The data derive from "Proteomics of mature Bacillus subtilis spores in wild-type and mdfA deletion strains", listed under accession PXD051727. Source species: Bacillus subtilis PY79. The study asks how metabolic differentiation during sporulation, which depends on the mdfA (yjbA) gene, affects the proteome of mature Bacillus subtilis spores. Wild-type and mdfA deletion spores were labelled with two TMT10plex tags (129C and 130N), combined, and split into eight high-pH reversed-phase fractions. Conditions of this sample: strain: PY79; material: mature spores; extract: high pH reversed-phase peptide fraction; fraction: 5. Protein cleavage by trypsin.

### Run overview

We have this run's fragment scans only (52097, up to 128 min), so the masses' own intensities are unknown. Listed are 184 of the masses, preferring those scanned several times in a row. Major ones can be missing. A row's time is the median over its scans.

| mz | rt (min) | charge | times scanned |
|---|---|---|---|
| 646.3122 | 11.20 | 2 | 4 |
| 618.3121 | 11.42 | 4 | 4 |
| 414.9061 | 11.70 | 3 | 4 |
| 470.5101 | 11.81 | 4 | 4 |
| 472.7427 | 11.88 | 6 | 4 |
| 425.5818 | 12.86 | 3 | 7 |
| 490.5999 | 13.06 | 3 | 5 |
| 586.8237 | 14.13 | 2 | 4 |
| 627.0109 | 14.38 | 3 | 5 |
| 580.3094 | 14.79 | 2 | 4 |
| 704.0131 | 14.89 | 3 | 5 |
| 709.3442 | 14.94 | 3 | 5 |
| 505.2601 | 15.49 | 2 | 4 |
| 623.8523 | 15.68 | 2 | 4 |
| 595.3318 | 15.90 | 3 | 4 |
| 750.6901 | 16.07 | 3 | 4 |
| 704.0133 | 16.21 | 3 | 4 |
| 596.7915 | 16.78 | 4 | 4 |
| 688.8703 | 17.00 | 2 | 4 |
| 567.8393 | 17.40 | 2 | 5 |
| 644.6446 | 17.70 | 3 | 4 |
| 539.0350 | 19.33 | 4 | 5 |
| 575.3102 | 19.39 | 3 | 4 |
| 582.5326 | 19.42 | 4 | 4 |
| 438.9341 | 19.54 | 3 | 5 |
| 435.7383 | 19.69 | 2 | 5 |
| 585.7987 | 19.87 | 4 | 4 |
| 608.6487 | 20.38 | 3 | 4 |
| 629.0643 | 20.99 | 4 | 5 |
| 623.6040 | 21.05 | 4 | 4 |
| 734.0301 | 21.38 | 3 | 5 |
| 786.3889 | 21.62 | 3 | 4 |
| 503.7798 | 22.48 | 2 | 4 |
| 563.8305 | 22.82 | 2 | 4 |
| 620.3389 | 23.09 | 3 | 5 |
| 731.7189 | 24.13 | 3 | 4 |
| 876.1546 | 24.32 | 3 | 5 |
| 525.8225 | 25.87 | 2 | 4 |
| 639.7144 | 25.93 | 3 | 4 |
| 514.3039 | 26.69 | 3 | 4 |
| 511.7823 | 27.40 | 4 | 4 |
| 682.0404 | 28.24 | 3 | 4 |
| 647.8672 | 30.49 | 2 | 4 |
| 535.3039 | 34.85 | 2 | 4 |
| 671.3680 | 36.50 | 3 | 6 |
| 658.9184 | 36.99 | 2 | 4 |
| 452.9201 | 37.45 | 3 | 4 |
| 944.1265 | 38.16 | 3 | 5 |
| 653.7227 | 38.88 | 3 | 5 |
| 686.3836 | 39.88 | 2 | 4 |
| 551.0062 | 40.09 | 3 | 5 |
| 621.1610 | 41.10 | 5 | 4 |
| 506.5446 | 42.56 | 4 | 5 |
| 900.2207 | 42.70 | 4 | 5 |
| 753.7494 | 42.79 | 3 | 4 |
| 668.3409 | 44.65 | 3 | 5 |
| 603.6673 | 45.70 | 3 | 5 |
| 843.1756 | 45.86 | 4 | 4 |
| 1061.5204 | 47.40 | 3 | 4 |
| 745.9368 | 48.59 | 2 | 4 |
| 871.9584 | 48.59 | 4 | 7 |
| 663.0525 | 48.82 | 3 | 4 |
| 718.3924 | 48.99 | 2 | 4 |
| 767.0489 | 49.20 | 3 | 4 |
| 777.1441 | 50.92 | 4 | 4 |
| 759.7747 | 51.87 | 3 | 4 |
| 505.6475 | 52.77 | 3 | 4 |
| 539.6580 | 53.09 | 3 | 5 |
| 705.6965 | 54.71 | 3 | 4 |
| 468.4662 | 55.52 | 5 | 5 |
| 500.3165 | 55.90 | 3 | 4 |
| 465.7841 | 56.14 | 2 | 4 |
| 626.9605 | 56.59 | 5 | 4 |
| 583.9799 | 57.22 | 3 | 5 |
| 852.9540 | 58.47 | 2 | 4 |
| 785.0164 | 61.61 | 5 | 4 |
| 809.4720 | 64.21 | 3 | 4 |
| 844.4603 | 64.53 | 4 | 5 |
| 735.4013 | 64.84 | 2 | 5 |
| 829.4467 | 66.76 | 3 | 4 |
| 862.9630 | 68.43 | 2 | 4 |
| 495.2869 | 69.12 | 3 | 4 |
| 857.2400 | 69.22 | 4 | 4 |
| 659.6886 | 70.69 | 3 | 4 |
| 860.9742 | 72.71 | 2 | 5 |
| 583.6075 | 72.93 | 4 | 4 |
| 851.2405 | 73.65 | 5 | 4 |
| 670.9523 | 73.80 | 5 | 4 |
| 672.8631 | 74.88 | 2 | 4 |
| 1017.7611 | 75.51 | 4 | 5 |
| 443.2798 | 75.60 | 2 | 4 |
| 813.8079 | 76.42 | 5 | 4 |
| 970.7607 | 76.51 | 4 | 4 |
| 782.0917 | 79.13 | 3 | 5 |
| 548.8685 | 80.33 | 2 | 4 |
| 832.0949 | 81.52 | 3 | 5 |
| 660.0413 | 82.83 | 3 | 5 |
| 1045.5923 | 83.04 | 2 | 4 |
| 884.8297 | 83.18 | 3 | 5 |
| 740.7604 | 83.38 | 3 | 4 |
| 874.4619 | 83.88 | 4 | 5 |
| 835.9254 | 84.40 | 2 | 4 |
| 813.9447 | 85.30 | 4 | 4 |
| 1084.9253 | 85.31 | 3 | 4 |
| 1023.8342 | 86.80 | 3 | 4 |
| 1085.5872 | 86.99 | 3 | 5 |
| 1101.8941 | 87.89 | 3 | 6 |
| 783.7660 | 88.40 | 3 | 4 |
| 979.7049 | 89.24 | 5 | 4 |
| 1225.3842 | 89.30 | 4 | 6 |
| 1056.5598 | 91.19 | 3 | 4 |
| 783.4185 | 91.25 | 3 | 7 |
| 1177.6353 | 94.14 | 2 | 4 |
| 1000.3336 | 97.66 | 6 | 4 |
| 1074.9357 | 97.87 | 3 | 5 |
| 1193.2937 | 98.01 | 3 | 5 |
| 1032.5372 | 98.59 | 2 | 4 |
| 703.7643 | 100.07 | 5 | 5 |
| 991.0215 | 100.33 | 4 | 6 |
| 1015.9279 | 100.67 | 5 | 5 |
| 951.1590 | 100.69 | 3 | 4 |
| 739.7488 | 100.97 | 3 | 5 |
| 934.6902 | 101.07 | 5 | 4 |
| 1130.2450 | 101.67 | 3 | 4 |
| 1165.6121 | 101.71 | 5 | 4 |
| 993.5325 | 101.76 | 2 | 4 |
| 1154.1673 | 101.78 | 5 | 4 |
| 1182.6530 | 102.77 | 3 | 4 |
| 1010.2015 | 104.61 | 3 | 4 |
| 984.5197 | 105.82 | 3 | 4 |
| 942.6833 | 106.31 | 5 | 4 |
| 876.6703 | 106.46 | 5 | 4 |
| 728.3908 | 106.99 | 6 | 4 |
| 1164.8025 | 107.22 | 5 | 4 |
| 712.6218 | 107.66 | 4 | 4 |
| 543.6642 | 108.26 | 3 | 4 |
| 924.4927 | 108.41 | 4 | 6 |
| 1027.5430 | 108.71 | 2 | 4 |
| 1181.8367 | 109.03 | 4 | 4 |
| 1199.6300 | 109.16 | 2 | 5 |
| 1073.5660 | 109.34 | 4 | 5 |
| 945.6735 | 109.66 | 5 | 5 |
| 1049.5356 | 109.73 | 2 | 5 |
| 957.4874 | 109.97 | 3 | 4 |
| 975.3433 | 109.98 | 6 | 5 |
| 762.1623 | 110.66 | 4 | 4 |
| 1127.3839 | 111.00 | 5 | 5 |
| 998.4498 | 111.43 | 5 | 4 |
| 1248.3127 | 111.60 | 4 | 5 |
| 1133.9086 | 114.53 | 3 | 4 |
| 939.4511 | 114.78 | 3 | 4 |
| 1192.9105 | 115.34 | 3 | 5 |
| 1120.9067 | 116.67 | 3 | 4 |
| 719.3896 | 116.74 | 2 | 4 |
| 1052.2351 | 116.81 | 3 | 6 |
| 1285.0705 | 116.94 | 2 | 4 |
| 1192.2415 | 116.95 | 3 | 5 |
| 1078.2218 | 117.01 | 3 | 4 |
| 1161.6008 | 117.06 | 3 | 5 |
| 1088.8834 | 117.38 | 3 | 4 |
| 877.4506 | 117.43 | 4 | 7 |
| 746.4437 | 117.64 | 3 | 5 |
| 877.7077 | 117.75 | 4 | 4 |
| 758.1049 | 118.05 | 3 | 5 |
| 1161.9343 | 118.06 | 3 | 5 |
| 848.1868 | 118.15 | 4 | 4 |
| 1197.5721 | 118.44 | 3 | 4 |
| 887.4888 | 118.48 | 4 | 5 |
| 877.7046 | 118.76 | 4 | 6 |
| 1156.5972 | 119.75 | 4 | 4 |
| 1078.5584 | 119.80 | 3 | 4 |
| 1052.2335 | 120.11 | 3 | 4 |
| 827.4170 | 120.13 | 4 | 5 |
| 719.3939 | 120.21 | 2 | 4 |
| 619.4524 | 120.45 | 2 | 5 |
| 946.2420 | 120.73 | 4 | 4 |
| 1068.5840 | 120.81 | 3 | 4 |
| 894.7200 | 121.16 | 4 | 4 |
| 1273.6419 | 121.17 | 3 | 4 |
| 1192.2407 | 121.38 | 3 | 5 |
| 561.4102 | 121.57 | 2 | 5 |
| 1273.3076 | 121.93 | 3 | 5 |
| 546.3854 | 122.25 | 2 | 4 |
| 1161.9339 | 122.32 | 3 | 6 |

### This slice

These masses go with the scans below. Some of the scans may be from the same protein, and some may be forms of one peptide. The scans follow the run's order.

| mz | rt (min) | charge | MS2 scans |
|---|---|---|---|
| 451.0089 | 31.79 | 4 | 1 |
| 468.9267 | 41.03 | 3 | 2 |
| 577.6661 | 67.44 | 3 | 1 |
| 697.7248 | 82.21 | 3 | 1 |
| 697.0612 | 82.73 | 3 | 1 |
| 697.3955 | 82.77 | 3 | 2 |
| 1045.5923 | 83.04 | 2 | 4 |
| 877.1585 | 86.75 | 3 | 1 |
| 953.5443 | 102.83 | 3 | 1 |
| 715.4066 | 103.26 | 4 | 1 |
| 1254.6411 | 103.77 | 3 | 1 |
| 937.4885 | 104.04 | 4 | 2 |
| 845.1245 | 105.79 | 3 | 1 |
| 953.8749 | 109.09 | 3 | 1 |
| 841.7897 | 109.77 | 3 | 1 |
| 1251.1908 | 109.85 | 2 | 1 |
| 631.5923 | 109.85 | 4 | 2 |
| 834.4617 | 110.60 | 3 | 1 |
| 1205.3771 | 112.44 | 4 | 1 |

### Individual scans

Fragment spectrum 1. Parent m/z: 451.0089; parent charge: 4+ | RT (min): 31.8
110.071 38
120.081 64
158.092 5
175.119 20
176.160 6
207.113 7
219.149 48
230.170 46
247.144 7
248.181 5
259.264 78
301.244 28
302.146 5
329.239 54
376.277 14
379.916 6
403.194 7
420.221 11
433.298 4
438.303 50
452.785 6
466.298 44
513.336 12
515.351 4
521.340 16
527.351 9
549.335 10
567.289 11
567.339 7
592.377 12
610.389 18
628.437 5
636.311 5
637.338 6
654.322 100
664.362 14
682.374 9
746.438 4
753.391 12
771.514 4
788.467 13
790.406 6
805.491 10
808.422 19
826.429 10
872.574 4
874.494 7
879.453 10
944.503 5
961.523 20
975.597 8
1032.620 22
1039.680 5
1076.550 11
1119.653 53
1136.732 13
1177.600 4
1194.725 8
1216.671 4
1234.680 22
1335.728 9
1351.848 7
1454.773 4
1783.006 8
Peak labels: y(1)+ +R at 175.119; y(4)+ +C[Carbamidomethyl]LK[TMT6plex] at 805.491; y(5)++ +V at 452.785; y(6)+ +A at 975.597; y(7)+ +G at 1032.620; y(8)+ +S at 1119.653; y(9)+ +D at 1234.680; y(10)+ +T at 1335.728; b(1)+ +[TMT6plex]-V at 329.239; b(2)+ +H at 466.298; b(4)+ +TD at 682.374; b(6)+ +SG at 826.429; y(1)-NH3+ at 158.092; y(2)-NH3+ at 515.351; y(3)-NH3+ at 628.437; y(4)-NH3+ at 788.467; y(9)-H2O+ at 1216.671; y(11)-H2O+ at 1454.773; b(3)-H2O+ at 549.335; b(4)-H2O+ at 664.362; b(6)-H2O+ at 808.422; b(7)-H2O+ at 879.453; a(1)+ at 301.244; a(2)+ at 438.303; imm. H at 110.071; whole tag at 230.170
Leading candidate: [TMT6plex]-VHTDSGAVC[Carbamidomethyl]LK[TMT6plex]R (confidence 99%)
Source protein: Spore coat protein I (cotI, O34656)

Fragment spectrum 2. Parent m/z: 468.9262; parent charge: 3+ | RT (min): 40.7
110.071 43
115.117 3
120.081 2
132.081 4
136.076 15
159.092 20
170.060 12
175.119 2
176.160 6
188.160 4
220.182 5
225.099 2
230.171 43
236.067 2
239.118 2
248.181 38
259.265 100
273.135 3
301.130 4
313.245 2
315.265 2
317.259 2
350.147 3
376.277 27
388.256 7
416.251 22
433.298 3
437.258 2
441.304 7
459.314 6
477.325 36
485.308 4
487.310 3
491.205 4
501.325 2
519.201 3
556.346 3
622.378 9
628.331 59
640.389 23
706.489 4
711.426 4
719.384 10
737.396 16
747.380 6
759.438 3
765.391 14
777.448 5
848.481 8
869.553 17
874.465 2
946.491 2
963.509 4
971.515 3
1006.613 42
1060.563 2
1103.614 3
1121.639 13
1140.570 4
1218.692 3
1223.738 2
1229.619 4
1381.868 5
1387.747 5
Peak labels: y(1)+ +K[TMT6plex] at 376.277; y(2)+ +T at 477.325; y(3)+ +Y at 640.389; y(4)+ +H at 777.448; b(1)+ +[TMT6plex]-W at 416.251; b(3)+ +PN[Deamidated] at 628.331; b(4)+ +H at 765.391; y(2)-H2O+ at 459.314; y(3)-H2O+ at 622.378; y(4)-H2O+ at 759.438; y(5)-H2O+ at 874.465; y(6)-H2O+ at 971.515; b(4)-H2O+ at 747.380; a(1)+ at 388.256; a(2)+ at 485.308; a(4)+ at 737.396; int HY-CO at 273.135; int HY at 301.130; int PN[Deamidated]H at 350.147; imm. H at 110.071; imm. Y at 136.076; imm. W at 159.092; whole tag at 230.171
Leading candidate: [TMT6plex]-WPN[Deamidated]HYTK[TMT6plex] (confidence 98%)
Source protein: Spore coat protein I (cotI, O34656)

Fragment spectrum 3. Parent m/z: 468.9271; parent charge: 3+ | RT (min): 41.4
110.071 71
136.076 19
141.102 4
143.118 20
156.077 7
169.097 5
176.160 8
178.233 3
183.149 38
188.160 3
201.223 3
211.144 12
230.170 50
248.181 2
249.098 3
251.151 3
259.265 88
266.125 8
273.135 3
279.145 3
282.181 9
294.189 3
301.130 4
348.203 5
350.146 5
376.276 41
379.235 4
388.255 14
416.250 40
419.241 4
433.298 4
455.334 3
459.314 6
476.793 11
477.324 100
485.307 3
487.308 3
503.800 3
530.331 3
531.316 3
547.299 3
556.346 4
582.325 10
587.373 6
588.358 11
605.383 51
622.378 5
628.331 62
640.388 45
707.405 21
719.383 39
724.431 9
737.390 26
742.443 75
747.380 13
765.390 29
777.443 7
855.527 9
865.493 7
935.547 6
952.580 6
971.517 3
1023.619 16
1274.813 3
Same precursor as scan 2. Shared peaks include that scan's b(1)+, b(3)+, b(4)+, y(1)+, y(2)+, y(3)+ and y(4)+.
Peak labels: y(1)+ +K[TMT6plex] at 376.276; y(2)+ +T at 477.324; y(3)+ +Y at 640.388; y(4)+ +H at 777.443; b(1)+ +[TMT6plex]-W at 416.250; b(3)+ +PN[Deamidated] at 628.331; b(4)+ +H at 765.390; y(2)-H2O+ at 459.314; y(3)-H2O+ at 622.378; y(6)-H2O+ at 971.517; b(4)-H2O+ at 747.380; a(1)+ at 388.255; a(2)+ at 485.307; a(4)+ at 737.390; int HY-CO at 273.135; int HY at 301.130; int PN[Deamidated]H at 350.146; imm. H at 110.071; imm. Y at 136.076; whole tag at 230.170
Leading candidate: [TMT6plex]-WPN[Deamidated]HYTK[TMT6plex] (confidence 98%)
Source protein: Spore coat protein I (cotI, O34656)

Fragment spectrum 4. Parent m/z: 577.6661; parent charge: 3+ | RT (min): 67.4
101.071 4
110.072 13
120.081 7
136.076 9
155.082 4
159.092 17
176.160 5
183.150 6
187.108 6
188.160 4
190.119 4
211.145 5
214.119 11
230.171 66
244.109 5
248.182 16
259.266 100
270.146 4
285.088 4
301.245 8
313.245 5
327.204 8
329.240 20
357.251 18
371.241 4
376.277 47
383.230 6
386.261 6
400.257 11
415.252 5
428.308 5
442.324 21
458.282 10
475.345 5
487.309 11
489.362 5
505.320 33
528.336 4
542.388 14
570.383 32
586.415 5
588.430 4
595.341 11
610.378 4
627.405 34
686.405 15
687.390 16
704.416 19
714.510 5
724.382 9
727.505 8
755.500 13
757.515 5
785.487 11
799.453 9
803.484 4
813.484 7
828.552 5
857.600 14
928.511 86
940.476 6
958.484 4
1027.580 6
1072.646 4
Peak labels: y(1)+ +K[TMT6plex] at 376.277; y(2)+ +E at 505.320; y(4)+ +QA at 704.416; y(5)+ +V at 803.484; b(1)+ +[TMT6plex]-V at 329.240; b(2)+ +L at 442.324; b(3)+ +Q at 570.383; b(4)+ +G at 627.405; b(5)+ +W at 813.484; b(6)+ +D at 928.511; b(7)+ +V at 1027.580; y(2)-H2O+ at 487.309; y(4)-H2O+ at 686.405; y(4)-NH3+ at 687.390; b(4)-NH3+ at 610.378; a(1)+ at 301.245; a(3)+ at 542.388; a(5)+ at 785.487; int GW at 244.109; imm. Q at 101.071; imm. W at 159.092; whole tag at 230.171
Leading candidate: [TMT6plex]-VLQGWDVQAEK[TMT6plex] (confidence 99%)
Source protein: Spore coat protein I (cotI, O34656)

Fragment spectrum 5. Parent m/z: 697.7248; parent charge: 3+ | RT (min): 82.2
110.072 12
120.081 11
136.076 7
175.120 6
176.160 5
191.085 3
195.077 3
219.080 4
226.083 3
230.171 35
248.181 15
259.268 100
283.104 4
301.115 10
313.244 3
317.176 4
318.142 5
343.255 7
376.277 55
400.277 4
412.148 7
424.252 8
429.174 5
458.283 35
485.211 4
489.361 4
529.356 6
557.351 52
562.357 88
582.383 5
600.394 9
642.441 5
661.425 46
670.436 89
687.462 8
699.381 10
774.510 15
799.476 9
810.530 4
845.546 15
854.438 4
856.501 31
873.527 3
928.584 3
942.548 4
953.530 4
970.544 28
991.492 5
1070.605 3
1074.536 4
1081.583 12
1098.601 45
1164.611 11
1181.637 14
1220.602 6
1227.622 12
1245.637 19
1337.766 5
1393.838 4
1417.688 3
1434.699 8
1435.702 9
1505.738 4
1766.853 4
Peak labels: y(1)+ +K[TMT6plex] at 376.277; y(2)+ +W at 562.357; y(3)+ +V at 661.425; y(4)+ +L at 774.510; y(5)+ +A at 845.546; b(1)+ +[TMT6plex]-I at 343.255; b(2)+ +D at 458.283; b(3)+ +V at 557.351; b(4)+ +I at 670.436; b(5)+ +Q[Deamidated] at 799.476; b(6)+ +G at 856.501; b(7)+ +N at 970.544; b(8)+ +Q at 1098.601; b(9)+ +M[Oxidation] at 1245.637; y(6)-CH4SO+ at 928.584; b(8)-NH3+ at 1081.583; b(9)-CH4SO+ at 1181.637; b(9)-H2O+ at 1227.622; a(3)+ at 529.356; a(4)+ at 642.441; a(7)+ at 942.548; a(8)+ at 1070.605; int M[Oxidation]A-CO at 191.085; int M[Oxidation]A at 219.080; int Q[Deamidated]GN at 301.115; int Q[Deamidated]GNQ at 429.174; whole tag at 230.171
Leading candidate: [TMT6plex]-IDVIQ[Deamidated]GNQM[Oxidation]ALVWK[TMT6plex] at M+1 (confidence 90%)
Source protein: Spore coat protein I (cotI, O34656)

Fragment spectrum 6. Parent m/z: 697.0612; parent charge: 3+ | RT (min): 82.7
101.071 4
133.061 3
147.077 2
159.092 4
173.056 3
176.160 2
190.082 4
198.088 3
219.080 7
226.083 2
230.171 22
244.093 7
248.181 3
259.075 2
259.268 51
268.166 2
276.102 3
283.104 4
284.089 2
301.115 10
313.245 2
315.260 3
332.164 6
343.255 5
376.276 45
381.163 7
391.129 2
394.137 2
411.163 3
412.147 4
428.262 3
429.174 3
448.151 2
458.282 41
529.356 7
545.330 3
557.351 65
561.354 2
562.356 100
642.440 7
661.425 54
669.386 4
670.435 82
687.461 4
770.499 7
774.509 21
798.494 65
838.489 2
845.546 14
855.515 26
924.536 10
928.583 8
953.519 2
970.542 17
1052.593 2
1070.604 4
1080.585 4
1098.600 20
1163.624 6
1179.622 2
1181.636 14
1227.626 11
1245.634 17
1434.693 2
Peak labels: y(1)+ +K[TMT6plex] at 376.276; y(2)+ +W at 562.356; y(3)+ +V at 661.425; y(4)+ +L at 774.509; y(5)+ +A at 845.546; b(1)+ +[TMT6plex]-I at 343.255; b(2)+ +D at 458.282; b(3)+ +V at 557.351; b(4)+ +I at 670.435; b(5)+ +Q at 798.494; b(6)+ +G at 855.515; y(2)-NH3+ at 545.330; y(6)-CH4SO+ at 928.583; b(6)-NH3+ at 838.489; b(8)-NH3+ at 1080.585; b(9)-NH3+ at 1227.626; a(1)+ at 315.260; a(3)+ at 529.356; a(4)+ at 642.440; a(5)+ at 770.499; int M[Oxidation]A at 219.080; int QM[Oxidation] at 276.102; int M[Oxidation]AL at 332.164; imm. Q at 101.071; imm. W at 159.092; whole tag at 230.171
Leading candidate: [TMT6plex]-IDVIQGNQM[Oxidation]ALVWK[TMT6plex] (confidence 90%)
Source protein: Spore coat protein I (cotI, O34656)

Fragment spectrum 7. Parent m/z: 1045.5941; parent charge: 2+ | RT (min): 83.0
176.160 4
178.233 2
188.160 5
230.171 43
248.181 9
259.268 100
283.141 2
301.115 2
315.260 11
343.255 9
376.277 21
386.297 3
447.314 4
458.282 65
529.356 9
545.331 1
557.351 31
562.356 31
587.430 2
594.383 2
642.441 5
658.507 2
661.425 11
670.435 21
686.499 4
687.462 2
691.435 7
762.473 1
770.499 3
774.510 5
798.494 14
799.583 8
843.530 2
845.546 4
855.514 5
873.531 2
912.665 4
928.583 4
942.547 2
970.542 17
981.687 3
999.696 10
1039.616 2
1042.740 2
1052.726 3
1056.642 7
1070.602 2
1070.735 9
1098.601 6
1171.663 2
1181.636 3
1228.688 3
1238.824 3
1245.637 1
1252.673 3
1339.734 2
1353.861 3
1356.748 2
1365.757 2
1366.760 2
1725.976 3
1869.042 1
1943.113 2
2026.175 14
Against scan 6, the neutral mass is about 1.01 Da heavier. Recurring here: that scan's b(4)+, b(5)+, b(6)+, y(1)+, y(2)+, y(3)+, y(4)+ and y(5)+.
Peak labels: y(1)+ +K[TMT6plex] at 376.277; y(2)+ +W at 562.356; y(3)+ +V at 661.425; y(4)+ +L at 774.510; y(5)+ +A at 845.546; b(1)+ +[TMT6plex]-I at 343.255; b(2)+ +D at 458.282; b(3)+ +V at 557.351; b(4)+ +I at 670.435; b(5)+ +Q at 798.494; b(6)+ +G at 855.514; b(7)+ +N[Deamidated] at 970.542; b(8)+ +Q at 1098.601; b(9)+ +M[Oxidation] at 1245.637; y(2)-NH3+ at 545.331; y(6)-CH4SO+ at 928.583; y(7)-CH4SO+ at 1056.642; y(8)-CH4SO+ at 1171.663; y(9)-CH4SO+ at 1228.688; y(10)-CH4SO+ at 1356.748; b(9)-CH4SO+ at 1181.636; b(10)-CH4SO+ at 1252.673; b(11)-CH4SO+ at 1365.757; a(1)+ at 315.260; a(3)+ at 529.356; a(4)+ at 642.441; a(5)+ at 770.499; a(7)+ at 942.547; a(8)+ at 1070.602; int QGN[Deamidated] at 301.115; whole tag at 230.171; b(11)-CH4SO+ 13C at 1366.760
Leading candidate: [TMT6plex]-IDVIQGN[Deamidated]QM[Oxidation]ALVWK[TMT6plex] (confidence 98%)
Source protein: Spore coat protein I (cotI, O34656)

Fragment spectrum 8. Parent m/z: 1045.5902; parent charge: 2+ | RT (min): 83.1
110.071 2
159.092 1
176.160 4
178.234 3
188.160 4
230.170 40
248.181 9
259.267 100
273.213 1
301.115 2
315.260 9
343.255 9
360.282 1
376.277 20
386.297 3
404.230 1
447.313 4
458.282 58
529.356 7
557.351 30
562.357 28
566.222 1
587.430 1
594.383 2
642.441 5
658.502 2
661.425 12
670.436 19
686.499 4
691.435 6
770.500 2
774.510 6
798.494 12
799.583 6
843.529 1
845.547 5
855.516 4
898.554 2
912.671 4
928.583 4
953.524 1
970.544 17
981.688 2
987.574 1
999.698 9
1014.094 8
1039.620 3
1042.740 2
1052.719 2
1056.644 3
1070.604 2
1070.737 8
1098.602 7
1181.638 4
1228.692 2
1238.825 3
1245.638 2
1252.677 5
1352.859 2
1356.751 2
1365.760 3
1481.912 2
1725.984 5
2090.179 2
The same precursor as scan 7 and at about the same time. The peaks in common include that scan's b(7)+, b(8)+, b(9)+, y(1)+, y(2)+, y(3)+, y(4)+ and y(5)+.
Peak labels: y(1)+ +K[TMT6plex] at 376.277; y(2)+ +W at 562.357; y(3)+ +V at 661.425; y(4)+ +L at 774.510; y(5)+ +A at 845.547; b(1)+ +[TMT6plex]-I at 343.255; b(2)+ +D at 458.282; b(3)+ +V at 557.351; b(4)+ +I at 670.436; b(5)+ +Q at 798.494; b(6)+ +G at 855.516; b(7)+ +N[Deamidated] at 970.544; b(8)+ +Q at 1098.602; b(9)+ +M[Oxidation] at 1245.638; y(6)-CH4SO+ at 928.583; y(7)-CH4SO+ at 1056.644; y(9)-CH4SO+ at 1228.692; y(10)-CH4SO+ at 1356.751; b(7)-NH3+ at 953.524; b(9)-CH4SO+ at 1181.638; b(10)-CH4SO+ at 1252.677; b(11)-CH4SO+ at 1365.760; a(1)+ at 315.260; a(3)+ at 529.356; a(4)+ at 642.441; a(5)+ at 770.500; a(8)+ at 1070.604; parent+ at 2090.179; int QGN[Deamidated] at 301.115; imm. W at 159.092; whole tag at 230.170
Leading candidate: [TMT6plex]-IDVIQGN[Deamidated]QM[Oxidation]ALVWK[TMT6plex] (confidence 99%)
Source protein: Spore coat protein I (cotI, O34656)

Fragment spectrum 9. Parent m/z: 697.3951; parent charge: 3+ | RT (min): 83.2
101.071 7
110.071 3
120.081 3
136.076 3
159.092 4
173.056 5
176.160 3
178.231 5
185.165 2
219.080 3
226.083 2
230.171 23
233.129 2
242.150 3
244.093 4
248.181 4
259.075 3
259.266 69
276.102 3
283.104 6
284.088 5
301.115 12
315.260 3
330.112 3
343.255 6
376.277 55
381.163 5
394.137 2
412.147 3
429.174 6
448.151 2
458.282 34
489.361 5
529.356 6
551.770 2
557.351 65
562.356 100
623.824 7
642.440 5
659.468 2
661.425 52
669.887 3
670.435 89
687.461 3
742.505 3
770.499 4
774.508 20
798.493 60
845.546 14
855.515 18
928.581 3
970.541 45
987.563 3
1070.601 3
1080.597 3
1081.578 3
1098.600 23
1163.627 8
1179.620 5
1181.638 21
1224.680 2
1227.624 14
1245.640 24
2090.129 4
Same neutral mass as scan 8, at another charge and at about the same time. Recurring here: scan 8's b(7)+, b(8)+, b(9)+, y(1)+, y(2)+, y(3)+, y(4)+ and y(5)+.
Peak labels: y(1)+ +K[TMT6plex] at 376.277; y(2)+ +W at 562.356; y(3)+ +V at 661.425; y(4)+ +L at 774.508; y(5)+ +A at 845.546; b(1)+ +[TMT6plex]-I at 343.255; b(2)+ +D at 458.282; b(3)+ +V at 557.351; b(4)+ +I at 670.435; b(5)+ +Q at 798.493; b(6)+ +G at 855.515; b(7)+ +N[Deamidated] at 970.541; b(8)+ +Q at 1098.600; b(9)+ +M[Oxidation] at 1245.640; y(6)-CH4SO+ at 928.581; b(8)-H2O+ at 1080.597; b(8)-NH3+ at 1081.578; b(9)-CH4SO+ at 1181.638; b(9)-H2O+ at 1227.624; a(1)+ at 315.260; a(3)+ at 529.356; a(4)+ at 642.440; a(5)+ at 770.499; a(8)+ at 1070.601; int GN[Deamidated] at 173.056; int M[Oxidation]A at 219.080; int IQ at 242.150; int N[Deamidated]Q at 244.093; int QM[Oxidation] at 276.102; int QGN[Deamidated] at 301.115; int QGN[Deamidated]Q at 429.174; int GN[Deamidated]QM[Oxidation] at 448.151; imm. Q at 101.071; imm. W at 159.092; whole tag at 230.171
Leading candidate: [TMT6plex]-IDVIQGN[Deamidated]QM[Oxidation]ALVWK[TMT6plex] (confidence 98%)
Source protein: Spore coat protein I (cotI, O34656)

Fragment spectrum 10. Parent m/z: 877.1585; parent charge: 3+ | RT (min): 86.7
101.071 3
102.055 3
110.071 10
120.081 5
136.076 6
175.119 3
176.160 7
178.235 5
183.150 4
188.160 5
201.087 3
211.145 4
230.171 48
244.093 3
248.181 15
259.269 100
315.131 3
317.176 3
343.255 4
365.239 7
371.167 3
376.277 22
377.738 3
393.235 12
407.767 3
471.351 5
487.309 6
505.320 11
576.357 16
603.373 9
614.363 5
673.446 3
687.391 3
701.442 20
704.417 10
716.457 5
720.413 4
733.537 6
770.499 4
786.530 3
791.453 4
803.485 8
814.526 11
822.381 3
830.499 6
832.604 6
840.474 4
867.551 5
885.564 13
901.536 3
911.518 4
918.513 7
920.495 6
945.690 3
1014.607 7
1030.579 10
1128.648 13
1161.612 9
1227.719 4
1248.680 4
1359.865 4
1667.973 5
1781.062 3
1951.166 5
Compared with scan 4, the neutral mass is about 898.48 Da heavier. Recurring here: scan 4's y(1)+, y(2)+, y(4)+ and y(5)+. Shifted by that mass: scan 4's b(1)+ to 1227.719 (b(9)+ here).
Peak labels: y(1)+ +K[TMT6plex] at 376.277; y(2)+ +E at 505.320; y(3)+ +A at 576.357; y(4)+ +Q at 704.417; y(5)+ +V at 803.485; y(6)+ +D at 918.513; y(8)+ +GW at 1161.612; b(2)+ +K[TMT6plex]L at 471.351; b(4)+ +TE at 701.442; b(5)+ +L at 814.526; b(5)++ at 407.767; b(6)+ +A at 885.564; b(7)+ +E at 1014.607; b(8)+ +N at 1128.648; b(9)+ +V at 1227.719; b(9)++ at 614.363; y(2)-H2O+ at 487.309; y(4)-NH3+ at 687.391; b(6)-H2O+ at 867.551; a(4)+ at 673.446; a(5)+ at 786.530; int AEN at 315.131; imm. Q at 101.071; imm. E at 102.055; whole tag at 230.171
Leading candidate: K[TMT6plex]LTELAENVLQGWDVQAEK[TMT6plex] (confidence 95%)
Source protein: Spore coat protein I (cotI, O34656)

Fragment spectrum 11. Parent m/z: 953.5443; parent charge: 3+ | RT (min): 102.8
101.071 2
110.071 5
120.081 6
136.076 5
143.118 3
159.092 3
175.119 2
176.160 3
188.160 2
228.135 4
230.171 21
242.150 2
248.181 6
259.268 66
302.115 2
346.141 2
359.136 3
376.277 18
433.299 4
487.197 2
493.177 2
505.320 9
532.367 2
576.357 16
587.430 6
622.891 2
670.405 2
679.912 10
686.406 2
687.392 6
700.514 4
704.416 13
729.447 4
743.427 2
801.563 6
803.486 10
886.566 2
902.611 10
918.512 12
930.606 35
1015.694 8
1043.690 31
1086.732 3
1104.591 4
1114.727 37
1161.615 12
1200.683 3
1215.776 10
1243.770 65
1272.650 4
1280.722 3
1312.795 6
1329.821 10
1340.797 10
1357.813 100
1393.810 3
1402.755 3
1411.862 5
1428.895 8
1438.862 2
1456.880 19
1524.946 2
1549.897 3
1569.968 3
Relative to scan 10, the neutral mass is about 229.16 Da heavier. Recurring here: that scan's y(1)+, y(2)+, y(3)+, y(4)+, y(5)+, y(6)+ and y(8)+. Moved by the same mass: scan 10's b(2)+ to 700.514, b(4)+ to 930.606, b(5)+ to 1043.690, b(6)+ to 1114.727, b(7)+ to 1243.770.
Peak labels: y(1)+ +K[TMT6plex] at 376.277; y(2)+ +E at 505.320; y(3)+ +A at 576.357; y(4)+ +Q at 704.416; y(5)+ +V at 803.486; y(6)+ +D at 918.512; y(7)+ +W at 1104.591; y(8)+ +G at 1161.615; y(10)+ +LQ at 1402.755; b(1)+ +[TMT6plex]-K[TMT6plex] at 587.430; b(2)+ +L at 700.514; b(3)+ +T at 801.563; b(4)+ +E at 930.606; b(5)+ +L at 1043.690; b(6)+ +A at 1114.727; b(7)+ +E at 1243.770; b(8)+ +N at 1357.813; b(9)+ +V at 1456.880; b(10)+ +L at 1569.968; y(4)-H2O+ at 686.406; y(4)-NH3+ at 687.392; y(9)-NH3+ at 1272.650; b(8)-NH3+ at 1340.797; b(8)-H2O++ at 670.405; b(9)-H2O+ at 1438.862; a(4)+ at 902.611; a(5)+ at 1015.694; a(6)+ at 1086.732; a(7)+ at 1215.776; a(8)+ at 1329.821; a(9)+ at 1428.895; int VQ at 228.135; int LQ at 242.150; int WD at 302.115; int GWD at 359.136; int QGWD at 487.197; imm. Q at 101.071; imm. W at 159.092; whole tag at 230.171
Leading candidate: [TMT6plex]-K[TMT6plex]LTELAENVLQGWDVQAEK[TMT6plex] (confidence 99%)
Source protein: Spore coat protein I (cotI, O34656)

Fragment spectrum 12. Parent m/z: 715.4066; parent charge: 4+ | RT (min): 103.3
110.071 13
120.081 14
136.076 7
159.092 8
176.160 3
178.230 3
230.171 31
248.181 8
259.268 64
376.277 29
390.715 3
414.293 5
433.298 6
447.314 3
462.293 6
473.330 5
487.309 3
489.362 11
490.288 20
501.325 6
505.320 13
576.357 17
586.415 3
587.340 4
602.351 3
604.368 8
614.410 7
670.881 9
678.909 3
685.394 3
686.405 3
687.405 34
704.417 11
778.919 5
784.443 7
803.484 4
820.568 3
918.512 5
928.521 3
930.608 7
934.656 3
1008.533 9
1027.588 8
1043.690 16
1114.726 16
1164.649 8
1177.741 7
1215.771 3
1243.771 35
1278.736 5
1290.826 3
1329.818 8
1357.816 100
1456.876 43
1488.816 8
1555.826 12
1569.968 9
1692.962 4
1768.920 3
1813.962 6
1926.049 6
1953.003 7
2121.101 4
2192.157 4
Same neutral mass as scan 11, in a different charge state and at about the same time. Recurring here: that scan's b(9)+, b(10)+, y(1)+, y(2)+, y(3)+, y(4)+, y(5)+ and y(6)+.
Peak labels: y(1)+ +K[TMT6plex] at 376.277; y(2)+ +E at 505.320; y(3)+ +A at 576.357; y(4)+ +Q at 704.417; y(5)+ +V at 803.484; y(6)+ +D at 918.512; b(4)+ at 930.608; b(5)+ +L at 1043.690; b(6)+ +A at 1114.726; b(7)+ +E at 1243.771; b(8)+ +N at 1357.816; b(9)+ +V at 1456.876; b(10)+ +L at 1569.968; y(2)-H2O+ at 487.309; y(4)-H2O+ at 686.405; a(7)+ at 1215.771; a(8)+ at 1329.818; imm. W at 159.092; whole tag at 230.171
Leading candidate: [TMT6plex]-K[TMT6plex]LTELAENVLQGWDVQAEK[TMT6plex] (confidence 90%)
Source protein: Spore coat protein I (cotI, O34656)

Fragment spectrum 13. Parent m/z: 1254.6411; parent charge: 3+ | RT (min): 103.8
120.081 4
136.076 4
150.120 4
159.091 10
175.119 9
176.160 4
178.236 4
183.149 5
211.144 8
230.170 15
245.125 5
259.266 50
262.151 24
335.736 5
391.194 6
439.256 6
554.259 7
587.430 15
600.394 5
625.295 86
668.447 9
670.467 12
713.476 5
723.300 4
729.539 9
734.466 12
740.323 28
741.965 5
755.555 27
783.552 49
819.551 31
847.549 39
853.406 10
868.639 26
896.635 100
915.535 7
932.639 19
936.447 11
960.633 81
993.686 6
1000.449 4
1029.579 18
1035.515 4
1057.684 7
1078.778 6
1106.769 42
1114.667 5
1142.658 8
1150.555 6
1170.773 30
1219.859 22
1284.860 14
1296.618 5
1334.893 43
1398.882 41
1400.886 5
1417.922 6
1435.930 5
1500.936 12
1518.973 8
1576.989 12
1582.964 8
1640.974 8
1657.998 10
Peak labels: y(1)+ +R at 175.119; y(2)+ +S at 262.151; y(3)+ +E at 391.194; y(4)+ +Y at 554.259; y(5)+ +A at 625.295; b(1)+ +[TMT6plex]-K[TMT6plex] at 587.430; b(2)+ +M[Oxidation] at 734.466; b(3)+ +I at 847.549; b(4)+ +I at 960.633; b(5)+ +P at 1057.684; b(6)+ +L at 1170.773; b(8)+ +LD at 1398.882; b(11)+ +TTG at 1657.998; y(2)-NH3+ at 245.125; b(2)-CH4SO+ at 670.467; b(3)-CH4SO+ at 783.552; b(4)-CH4SO+ at 896.635; b(5)-CH4SO+ at 993.686; b(6)-CH4SO+ at 1106.769; b(7)-CH4SO+ at 1219.859; b(9)-CH4SO+ at 1435.930; b(10)-H2O+ at 1582.964; b(11)-NH3+ at 1640.974; a(3)+ at 819.551; a(4)+ at 932.639; int IP-CO at 183.149; int IP at 211.144; int PLLD at 439.256; imm. F at 120.081; imm. Y at 136.076; imm. W at 159.091; whole tag at 230.170
Leading candidate: [TMT6plex]-K[TMT6plex]M[Oxidation]IIPLLDTTGVWDDETFNVM[Oxidation]LNAYESR (confidence 99%)
Source protein: Spore coat protein I (cotI, O34656)

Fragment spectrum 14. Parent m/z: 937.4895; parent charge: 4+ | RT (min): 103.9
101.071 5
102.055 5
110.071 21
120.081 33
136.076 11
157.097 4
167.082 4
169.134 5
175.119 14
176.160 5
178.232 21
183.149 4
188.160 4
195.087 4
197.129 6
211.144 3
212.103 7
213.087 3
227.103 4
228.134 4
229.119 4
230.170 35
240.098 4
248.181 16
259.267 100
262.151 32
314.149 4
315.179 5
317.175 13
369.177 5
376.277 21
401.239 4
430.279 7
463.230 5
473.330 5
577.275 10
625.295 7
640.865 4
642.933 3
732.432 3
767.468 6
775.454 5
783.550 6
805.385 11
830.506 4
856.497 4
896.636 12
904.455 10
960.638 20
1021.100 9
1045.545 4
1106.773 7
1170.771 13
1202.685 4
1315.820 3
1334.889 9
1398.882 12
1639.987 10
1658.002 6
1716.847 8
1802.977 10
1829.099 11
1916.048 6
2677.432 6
Peak labels: y(1)+ +R at 175.119; y(2)+ +S at 262.151; y(5)+ +AYE at 625.295; b(4)+ at 960.638; b(6)+ +PL at 1170.771; b(8)+ +LD at 1398.882; b(11)+ +TTG at 1658.002; b(3)-CH4SO+ at 783.550; b(4)-CH4SO+ at 896.636; b(6)-CH4SO+ at 1106.773; b(8)-CH4SO+ at 1334.889; b(11)-H2O+ at 1639.987; imm. E at 102.055; imm. F at 120.081; imm. Y at 136.076; whole tag at 230.170
Leading candidate: [TMT6plex]-K[TMT6plex]M[Oxidation]IIPLLDTTGVWDDETFNVMLNAYESR at M+1 (confidence 85%); alternatively another sequence or form (confidence 15%)
Source protein: Spore coat protein I (cotI, O34656)

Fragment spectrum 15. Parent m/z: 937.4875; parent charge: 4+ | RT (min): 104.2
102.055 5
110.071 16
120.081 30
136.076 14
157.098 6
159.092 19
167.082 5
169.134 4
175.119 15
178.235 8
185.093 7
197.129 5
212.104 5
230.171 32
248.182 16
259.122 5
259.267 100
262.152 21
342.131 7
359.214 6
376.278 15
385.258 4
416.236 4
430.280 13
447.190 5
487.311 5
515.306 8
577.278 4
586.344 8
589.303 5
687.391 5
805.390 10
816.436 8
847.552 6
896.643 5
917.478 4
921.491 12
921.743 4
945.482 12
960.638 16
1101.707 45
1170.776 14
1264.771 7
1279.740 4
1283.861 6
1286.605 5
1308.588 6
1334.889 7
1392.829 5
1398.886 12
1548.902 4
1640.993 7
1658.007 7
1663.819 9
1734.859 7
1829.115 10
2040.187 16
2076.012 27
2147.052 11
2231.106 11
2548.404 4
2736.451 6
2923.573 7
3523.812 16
Peak labels: y(1)+ +R at 175.119; y(2)+ +S at 262.152; b(3)+ +[TMT6plex]-K[TMT6plex]M[Oxidation]I at 847.552; b(4)+ +I at 960.638; b(6)+ +PL at 1170.776; b(7)+ +L at 1283.861; b(8)+ +D at 1398.886; b(11)+ +TTG at 1658.007; b(4)-CH4SO+ at 896.643; b(8)-CH4SO+ at 1334.889; b(11)-NH3+ at 1640.993; b(14)-H2O+ at 2040.187; imm. E at 102.055; imm. F at 120.081; imm. Y at 136.076; imm. W at 159.092; whole tag at 230.171
Leading candidate: [TMT6plex]-K[TMT6plex]M[Oxidation]IIPLLDTTGVWDDETFNVMLNAYESR at M+1 (confidence 85%); alternatively another sequence or form (confidence 15%)
Source protein: Spore coat protein I (cotI, O34656)

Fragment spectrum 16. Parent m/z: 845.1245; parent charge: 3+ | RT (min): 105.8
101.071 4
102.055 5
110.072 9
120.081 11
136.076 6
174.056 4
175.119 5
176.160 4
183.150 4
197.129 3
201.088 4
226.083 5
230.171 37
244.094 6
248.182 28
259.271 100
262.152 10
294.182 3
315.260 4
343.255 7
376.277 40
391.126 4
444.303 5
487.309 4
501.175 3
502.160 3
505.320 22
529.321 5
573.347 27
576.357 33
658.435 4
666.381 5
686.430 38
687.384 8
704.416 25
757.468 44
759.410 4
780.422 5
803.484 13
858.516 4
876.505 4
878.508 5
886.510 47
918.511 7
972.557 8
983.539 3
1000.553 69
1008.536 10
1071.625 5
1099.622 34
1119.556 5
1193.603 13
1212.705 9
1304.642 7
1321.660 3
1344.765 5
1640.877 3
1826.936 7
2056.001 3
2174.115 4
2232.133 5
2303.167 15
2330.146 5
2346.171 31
Relative to scan 10, the neutral mass is about 96.10 Da lighter. The peaks in common include scan 10's y(1)+, y(2)+, y(3)+, y(4)+, y(5)+ and y(6)+.
Peak labels: y(1)+ +K[TMT6plex] at 376.277; y(2)+ +E at 505.320; y(3)+ +A at 576.357; y(4)+ +Q at 704.416; y(5)+ +V at 803.484; y(6)+ +D at 918.511; y(8)+ +GW[Dioxidation] at 1193.603; y(9)+ +Q at 1321.660; b(1)+ +[TMT6plex]-L at 343.255; b(2)+ +T at 444.303; b(3)+ +E at 573.347; b(4)+ +L at 686.430; b(5)+ +A at 757.468; b(6)+ +E at 886.510; b(7)+ +N at 1000.553; b(8)+ +V at 1099.622; b(9)+ +L at 1212.705; y(2)-H2O+ at 487.309; y(4)-NH3+ at 687.384; y(7)-NH3+ at 1119.556; y(9)-NH3+ at 1304.642; a(1)+ at 315.260; a(4)+ at 658.435; a(6)+ at 858.516; a(7)+ at 972.557; a(8)+ at 1071.625; int AE at 201.088; int EN-H2O at 226.083; int EN at 244.094; int GW[Dioxidation]D at 391.126; imm. Q at 101.071; imm. E at 102.055; whole tag at 230.171
Leading candidate: [TMT6plex]-LTELAENVLQGW[Dioxidation]DVQAEK[TMT6plex] (confidence 90%)
Source protein: Spore coat protein I (cotI, O34656)

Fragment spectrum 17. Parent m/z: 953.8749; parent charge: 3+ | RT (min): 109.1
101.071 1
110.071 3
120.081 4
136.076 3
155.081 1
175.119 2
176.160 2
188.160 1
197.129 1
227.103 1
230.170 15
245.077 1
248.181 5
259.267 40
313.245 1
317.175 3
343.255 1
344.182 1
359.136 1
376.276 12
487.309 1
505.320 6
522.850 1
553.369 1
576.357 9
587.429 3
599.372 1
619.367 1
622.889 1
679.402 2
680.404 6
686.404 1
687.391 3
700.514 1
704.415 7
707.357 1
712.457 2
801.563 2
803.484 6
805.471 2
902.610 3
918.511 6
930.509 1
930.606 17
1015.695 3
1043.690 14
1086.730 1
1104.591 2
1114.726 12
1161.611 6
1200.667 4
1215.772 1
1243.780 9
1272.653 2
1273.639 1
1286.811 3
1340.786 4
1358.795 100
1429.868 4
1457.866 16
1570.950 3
Relative to scan 11, this peptide measures about 0.99 Da heavier. Recurring here: scan 11's y(1)+, y(2)+, y(3)+, y(4)+, y(5)+, y(6)+, y(7)+ and y(8)+. Shifted by that mass: scan 11's b(8)+ to 1358.795, b(9)+ to 1457.866, b(10)+ to 1570.950.
Peak labels: y(1)+ +K[TMT6plex] at 376.276; y(2)+ +E at 505.320; y(3)+ +A at 576.357; y(4)+ +Q at 704.415; y(5)+ +V at 803.484; y(6)+ +D at 918.511; y(7)+ +W at 1104.591; y(8)+ +G at 1161.611; b(1)+ +[TMT6plex]-K[TMT6plex] at 587.429; b(2)+ +L at 700.514; b(3)+ +T at 801.563; b(4)+ +E at 930.606; b(5)+ +L at 1043.690; b(6)+ +A at 1114.726; b(7)+ +E at 1243.780; b(8)+ +N[Deamidated] at 1358.795; b(9)+ +V at 1457.866; b(10)+ +L at 1570.950; y(2)-H2O+ at 487.309; y(4)-H2O+ at 686.404; y(4)-NH3+ at 687.391; y(9)-NH3+ at 1272.653; b(8)-H2O+ at 1340.786; a(4)+ at 902.610; a(5)+ at 1015.695; a(6)+ at 1086.730; a(7)+ at 1215.772; a(9)+ at 1429.868; int EN[Deamidated] at 245.077; int LTE at 344.182; int GWD at 359.136; imm. Q at 101.071; whole tag at 230.170
Leading candidate: [TMT6plex]-K[TMT6plex]LTELAEN[Deamidated]VLQGWDVQAEK[TMT6plex] (confidence 98%)
Source protein: Spore coat protein I (cotI, O34656)

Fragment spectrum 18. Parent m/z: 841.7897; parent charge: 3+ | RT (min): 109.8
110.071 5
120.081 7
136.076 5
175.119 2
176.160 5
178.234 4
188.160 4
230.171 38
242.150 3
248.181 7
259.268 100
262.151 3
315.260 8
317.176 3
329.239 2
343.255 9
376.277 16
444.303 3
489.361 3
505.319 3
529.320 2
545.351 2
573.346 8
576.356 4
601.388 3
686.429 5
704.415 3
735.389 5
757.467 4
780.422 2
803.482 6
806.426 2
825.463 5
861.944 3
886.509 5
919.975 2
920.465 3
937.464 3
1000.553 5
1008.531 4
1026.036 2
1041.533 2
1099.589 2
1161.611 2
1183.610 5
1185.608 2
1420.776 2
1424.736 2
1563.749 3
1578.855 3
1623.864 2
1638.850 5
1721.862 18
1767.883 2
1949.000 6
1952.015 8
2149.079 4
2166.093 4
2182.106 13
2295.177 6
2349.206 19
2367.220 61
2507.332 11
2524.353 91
Compared with scan 16, this peptide measures about 10.00 Da lighter. Shared peaks include scan 16's b(5)+, b(6)+, b(7)+, y(1)+, y(2)+, y(3)+, y(4)+ and y(5)+.
Peak labels: y(1)+ +K[TMT6plex] at 376.277; y(2)+ +E at 505.319; y(3)+ +A at 576.356; y(4)+ +Q at 704.415; y(5)+ +V at 803.482; y(10)+ at 1424.736; b(1)+ +[TMT6plex]-L at 343.255; b(2)+ +T at 444.303; b(3)+ +E at 573.346; b(4)+ +L at 686.429; b(5)+ +A at 757.467; b(6)+ +E at 886.509; b(7)+ +N at 1000.553; a(1)+ at 315.260; a(3)+ at 545.351; whole tag at 230.171
Leading candidate: [TMT6plex]-LTELAENVLQGWDVQAEK[TMT6plex] with a sodium ion in place of a proton (+21.982 Da) (unlocalised) (confidence 90%)
Source protein: Spore coat protein I (cotI, O34656)

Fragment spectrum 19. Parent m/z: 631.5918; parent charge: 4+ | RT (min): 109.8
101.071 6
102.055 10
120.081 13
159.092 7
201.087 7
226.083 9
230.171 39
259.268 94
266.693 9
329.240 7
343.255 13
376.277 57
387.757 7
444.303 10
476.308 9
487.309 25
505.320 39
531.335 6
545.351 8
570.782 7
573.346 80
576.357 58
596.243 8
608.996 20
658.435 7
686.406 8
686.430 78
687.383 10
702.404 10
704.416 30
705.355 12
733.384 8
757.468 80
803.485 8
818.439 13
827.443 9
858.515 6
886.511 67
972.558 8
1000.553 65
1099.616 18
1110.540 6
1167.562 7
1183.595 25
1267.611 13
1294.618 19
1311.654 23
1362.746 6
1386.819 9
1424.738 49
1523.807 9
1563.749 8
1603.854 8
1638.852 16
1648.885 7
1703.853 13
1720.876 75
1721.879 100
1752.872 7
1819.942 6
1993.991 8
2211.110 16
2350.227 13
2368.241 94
The same neutral mass as scan 18, at another charge and at about the same time. Recurring here: that scan's b(6)+, b(7)+, y(1)+, y(2)+, y(3)+, y(4)+, y(5)+ and y(10)+.
Peak labels: y(1)+ +K[TMT6plex] at 376.277; y(2)+ +E at 505.320; y(3)+ +A at 576.357; y(4)+ +Q at 704.416; y(5)+ +V at 803.485; y(8)+ +GWD[Cation:Na] at 1183.595; y(9)+ +Q at 1311.654; y(10)+ +L at 1424.738; y(11)+ +V at 1523.807; b(1)+ +[TMT6plex]-L at 343.255; b(2)+ +T at 444.303; b(3)+ +E at 573.346; b(4)+ +L at 686.430; b(5)+ +A at 757.468; b(6)+ +E at 886.511; b(7)+ +N at 1000.553; b(8)+ +V at 1099.616; b(13)+ at 1720.876; b(14)+ +V at 1819.942; y(2)-H2O+ at 487.309; y(4)-H2O+ at 686.406; y(4)-NH3+ at 687.383; y(9)-NH3+ at 1294.618; b(13)-NH3+ at 1703.853; a(3)+ at 545.351; a(4)+ at 658.435; a(6)+ at 858.515; a(7)+ at 972.558; int AE at 201.087; imm. Q at 101.071; imm. E at 102.055; imm. W at 159.092; whole tag at 230.171; b(13)+ 13C at 1721.879
Leading candidate: [TMT6plex]-LTELAENVLQGWDVQAEK[TMT6plex] plus a sodium ion in place of a proton (+21.982 Da), site not determined (confidence 90%)
Source protein: Spore coat protein I (cotI, O34656)

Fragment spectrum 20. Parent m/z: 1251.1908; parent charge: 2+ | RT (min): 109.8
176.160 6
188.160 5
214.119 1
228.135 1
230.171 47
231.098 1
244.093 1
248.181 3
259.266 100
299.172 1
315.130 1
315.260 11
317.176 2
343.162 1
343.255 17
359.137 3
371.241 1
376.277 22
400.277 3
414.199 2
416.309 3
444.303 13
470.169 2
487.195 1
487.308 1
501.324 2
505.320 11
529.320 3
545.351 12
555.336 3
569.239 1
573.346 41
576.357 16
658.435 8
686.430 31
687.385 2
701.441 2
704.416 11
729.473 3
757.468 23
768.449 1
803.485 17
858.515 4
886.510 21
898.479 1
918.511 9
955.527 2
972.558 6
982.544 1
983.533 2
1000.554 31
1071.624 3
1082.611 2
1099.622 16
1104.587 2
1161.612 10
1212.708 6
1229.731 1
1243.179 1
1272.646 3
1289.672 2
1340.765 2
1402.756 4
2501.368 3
Relative to scan 19, this peptide measures about 21.97 Da lighter. The peaks in common include scan 19's b(6)+, b(7)+, b(8)+, y(1)+, y(2)+, y(3)+, y(4)+ and y(5)+. Moved by the same mass: scan 19's y(8)+ to 1161.612, y(9)+ to 1289.672, y(10)+ to 1402.756.
Peak labels: y(1)+ +K[TMT6plex] at 376.277; y(2)+ +E at 505.320; y(3)+ +A at 576.357; y(4)+ +Q at 704.416; y(5)+ +V at 803.485; y(6)+ +D at 918.511; y(7)+ +W at 1104.587; y(8)+ +G at 1161.612; y(9)+ +Q at 1289.672; y(10)+ +L at 1402.756; b(1)+ +[TMT6plex]-L at 343.255; b(2)+ +T at 444.303; b(3)+ +E at 573.346; b(4)+ +L at 686.430; b(5)+ +A at 757.468; b(6)+ +E at 886.510; b(7)+ +N at 1000.554; b(8)+ +V at 1099.622; b(9)+ +L at 1212.708; b(10)+ +Q at 1340.765; y(2)-H2O+ at 487.308; y(4)-NH3+ at 687.385; y(9)-NH3+ at 1272.646; b(3)-H2O+ at 555.336; b(7)-H2O+ at 982.544; b(7)-NH3+ at 983.533; a(1)+ at 315.260; a(2)+ at 416.309; a(3)+ at 545.351; a(4)+ at 658.435; a(5)+ at 729.473; a(6)+ at 858.515; a(7)+ at 972.558; a(8)+ at 1071.624; parent+ at 2501.368; int NV at 214.119; int VQ at 228.135; int TE at 231.098; int EN at 244.093; int LQG at 299.172; int AEN at 315.130; int ENV at 343.162; int GWD at 359.137; int AENV at 414.199; int QGWD at 487.195; whole tag at 230.171
Leading candidate: [TMT6plex]-LTELAENVLQGWDVQAEK[TMT6plex] (confidence 99%)
Source protein: Spore coat protein I (cotI, O34656)

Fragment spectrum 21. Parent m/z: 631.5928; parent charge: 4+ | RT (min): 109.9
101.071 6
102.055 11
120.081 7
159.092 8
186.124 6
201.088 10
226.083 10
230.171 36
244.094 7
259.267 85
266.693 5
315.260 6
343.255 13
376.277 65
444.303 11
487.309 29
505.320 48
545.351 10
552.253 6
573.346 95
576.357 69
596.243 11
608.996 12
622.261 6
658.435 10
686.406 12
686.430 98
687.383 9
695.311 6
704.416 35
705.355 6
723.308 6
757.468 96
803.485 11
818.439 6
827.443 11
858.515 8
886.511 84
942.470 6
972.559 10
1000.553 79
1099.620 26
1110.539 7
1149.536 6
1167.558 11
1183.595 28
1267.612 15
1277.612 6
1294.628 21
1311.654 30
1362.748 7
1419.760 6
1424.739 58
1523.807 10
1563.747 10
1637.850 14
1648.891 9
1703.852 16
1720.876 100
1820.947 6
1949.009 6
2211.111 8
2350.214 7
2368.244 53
The same precursor as scan 19 and at about the same time. The peaks in common include that scan's y(2)+, y(3)+, y(4)+, y(5)+, y(8)+, y(9)+, y(10)+ and y(11)+.
Peak labels: y(1)+ +K[TMT6plex] at 376.277; y(2)+ +E at 505.320; y(3)+ +A at 576.357; y(4)+ +Q at 704.416; y(5)+ +V at 803.485; y(8)+ +GWD[Cation:Na] at 1183.595; y(9)+ +Q at 1311.654; y(10)+ +L at 1424.739; y(11)+ +V at 1523.807; y(12)+ +N at 1637.850; b(1)+ +[TMT6plex]-L at 343.255; b(2)+ +T at 444.303; b(3)+ +E at 573.346; b(4)+ +L at 686.430; b(5)+ +A at 757.468; b(6)+ +E at 886.511; b(7)+ +N at 1000.553; b(8)+ +V at 1099.620; b(13)+ at 1720.876; y(2)-H2O+ at 487.309; y(4)-H2O+ at 686.406; y(4)-NH3+ at 687.383; y(9)-NH3+ at 1294.628; b(13)-NH3+ at 1703.852; a(1)+ at 315.260; a(3)+ at 545.351; a(4)+ at 658.435; a(6)+ at 858.515; a(7)+ at 972.559; int AE at 201.088; int EN-H2O at 226.083; int EN at 244.094; imm. Q at 101.071; imm. E at 102.055; imm. W at 159.092; whole tag at 230.171
Leading candidate: [TMT6plex]-LTELAENVLQGWDVQAEK[TMT6plex] + a sodium ion in place of a proton (+21.982 Da) (site open) (confidence 90%)
Source protein: Spore coat protein I (cotI, O34656)

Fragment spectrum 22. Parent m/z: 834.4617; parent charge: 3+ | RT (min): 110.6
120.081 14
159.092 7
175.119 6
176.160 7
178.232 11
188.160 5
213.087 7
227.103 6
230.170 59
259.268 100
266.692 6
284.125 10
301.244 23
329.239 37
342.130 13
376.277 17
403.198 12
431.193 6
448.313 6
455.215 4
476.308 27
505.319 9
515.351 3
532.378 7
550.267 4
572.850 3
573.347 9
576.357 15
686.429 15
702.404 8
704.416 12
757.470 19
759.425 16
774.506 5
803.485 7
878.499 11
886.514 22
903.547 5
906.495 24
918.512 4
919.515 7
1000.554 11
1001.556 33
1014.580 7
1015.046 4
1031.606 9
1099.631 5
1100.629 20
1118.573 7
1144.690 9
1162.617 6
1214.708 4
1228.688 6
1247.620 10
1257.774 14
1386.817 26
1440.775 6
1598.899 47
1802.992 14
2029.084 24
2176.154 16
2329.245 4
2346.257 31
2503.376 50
The same neutral mass as scan 20, in a different charge state. The peaks in common include scan 20's b(7)+, b(8)+, y(1)+, y(2)+, y(3)+, y(4)+, y(5)+ and y(6)+.
Peak labels: y(1)+ +K[TMT6plex] at 376.277; y(2)+ +E at 505.319; y(3)+ +A at 576.357; y(4)+ +Q at 704.416; y(5)+ +V at 803.485; y(6)+ +D at 918.512; b(3)+ +[TMT6plex]-LTE at 573.347; b(4)+ +L at 686.429; b(5)+ +A at 757.470; b(6)+ +E at 886.514; b(7)+ +N at 1000.554; b(8)+ +V at 1099.631; imm. W at 159.092; whole tag at 230.170
Leading candidate: [TMT6plex]-LTELAENVLQGWDVQAEK[TMT6plex] (confidence 99%)
Source protein: Spore coat protein I (cotI, O34656)

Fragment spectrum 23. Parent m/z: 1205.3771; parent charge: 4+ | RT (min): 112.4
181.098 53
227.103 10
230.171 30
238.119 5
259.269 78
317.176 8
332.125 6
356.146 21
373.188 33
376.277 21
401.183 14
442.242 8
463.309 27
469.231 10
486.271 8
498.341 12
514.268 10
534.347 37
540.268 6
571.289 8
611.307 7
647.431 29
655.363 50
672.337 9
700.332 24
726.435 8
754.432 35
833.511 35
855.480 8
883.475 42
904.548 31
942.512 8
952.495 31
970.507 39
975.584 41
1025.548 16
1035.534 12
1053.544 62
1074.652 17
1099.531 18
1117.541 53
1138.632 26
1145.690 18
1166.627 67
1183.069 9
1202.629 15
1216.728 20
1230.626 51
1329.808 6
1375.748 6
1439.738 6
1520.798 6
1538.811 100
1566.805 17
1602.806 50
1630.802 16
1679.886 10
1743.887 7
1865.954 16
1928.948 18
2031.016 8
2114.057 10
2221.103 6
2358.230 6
Peak labels: y(4)+ at 498.341; b(9)+ at 1538.811; b(14)+ at 2031.016; b(17)+ +TLL at 2358.230; y(16)-H2O++ at 942.512; y(29)-H2O++ at 1630.802; b(9)-H2O+ at 1520.798; b(15)-H2O+ at 2114.057; whole tag at 230.171
Leading candidate: [TMT6plex]-K[TMT6plex]SPNLC[Carbamidomethyl]HQDYGTGNTLLGENEQIWVIDLDTVSFDLPIR at M+2 (confidence 50%); alternatively another sequence or form (confidence 50%)
Source protein: Spore coat protein I (cotI, O34656), if the peptide is right

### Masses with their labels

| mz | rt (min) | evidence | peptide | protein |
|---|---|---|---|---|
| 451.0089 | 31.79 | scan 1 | [TMT6plex]-VHTDSGAVC[Carbamidomethyl]LK[TMT6plex]R | cotI |
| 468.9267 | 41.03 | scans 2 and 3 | [TMT6plex]-WPN[Deamidated]HYTK[TMT6plex] | cotI |
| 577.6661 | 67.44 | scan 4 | [TMT6plex]-VLQGWDVQAEK[TMT6plex] | cotI |
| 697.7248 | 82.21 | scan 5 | [TMT6plex]-IDVIQ[Deamidated]GNQM[Oxidation]ALVWK[TMT6plex] at M+1 | cotI |
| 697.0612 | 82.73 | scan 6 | [TMT6plex]-IDVIQGNQM[Oxidation]ALVWK[TMT6plex] | cotI |
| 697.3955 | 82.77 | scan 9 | [TMT6plex]-IDVIQGN[Deamidated]QM[Oxidation]ALVWK[TMT6plex] | cotI |
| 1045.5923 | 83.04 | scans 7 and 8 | [TMT6plex]-IDVIQGN[Deamidated]QM[Oxidation]ALVWK[TMT6plex] | cotI |
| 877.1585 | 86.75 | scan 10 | K[TMT6plex]LTELAENVLQGWDVQAEK[TMT6plex] | cotI |
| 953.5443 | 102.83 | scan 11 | [TMT6plex]-K[TMT6plex]LTELAENVLQGWDVQAEK[TMT6plex] | cotI |
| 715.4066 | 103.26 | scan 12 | [TMT6plex]-K[TMT6plex]LTELAENVLQGWDVQAEK[TMT6plex] | cotI |
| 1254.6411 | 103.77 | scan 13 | [TMT6plex]-K[TMT6plex]M[Oxidation]IIPLLDTTGVWDDETFNVM[Oxidation]LNAYESR | cotI |
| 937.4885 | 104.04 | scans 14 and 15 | [TMT6plex]-K[TMT6plex]M[Oxidation]IIPLLDTTGVWDDETFNVMLNAYESR at M+1 | cotI |
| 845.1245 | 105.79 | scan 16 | [TMT6plex]-LTELAENVLQGW[Dioxidation]DVQAEK[TMT6plex] | cotI |
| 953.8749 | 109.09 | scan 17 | [TMT6plex]-K[TMT6plex]LTELAEN[Deamidated]VLQGWDVQAEK[TMT6plex] | cotI |
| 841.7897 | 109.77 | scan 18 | [TMT6plex]-LTELAENVLQGWDVQAEK[TMT6plex] with a sodium ion in place of a proton (+21.982 Da) (unlocalised) | cotI |
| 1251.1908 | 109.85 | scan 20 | [TMT6plex]-LTELAENVLQGWDVQAEK[TMT6plex] | cotI |
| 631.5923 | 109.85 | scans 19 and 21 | [TMT6plex]-LTELAENVLQGWDVQAEK[TMT6plex] with a sodium ion in place of a proton (+21.982 Da); the site is not settled | cotI |
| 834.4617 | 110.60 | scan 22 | [TMT6plex]-LTELAENVLQGWDVQAEK[TMT6plex] | cotI |
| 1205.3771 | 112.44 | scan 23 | [TMT6plex]-K[TMT6plex]SPNLC[Carbamidomethyl]HQDYGTGNTLLGENEQIWVIDLDTVSFDLPIR at M+2 (uncertain) | cotI, if the peptide is right |

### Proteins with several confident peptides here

- Scans 1, 2, 3, 4, 5, 6, 7, 8, 9, 10, 11, 12, 13, 14, 15, 16, 17, 18, 19, 20, 21 and 22: 7 peptides of Spore coat protein I (cotI, O34656). These scans cover residues 29-73, 169-175 and 272-299 of its 357 residues. Scan 23 may belong here too.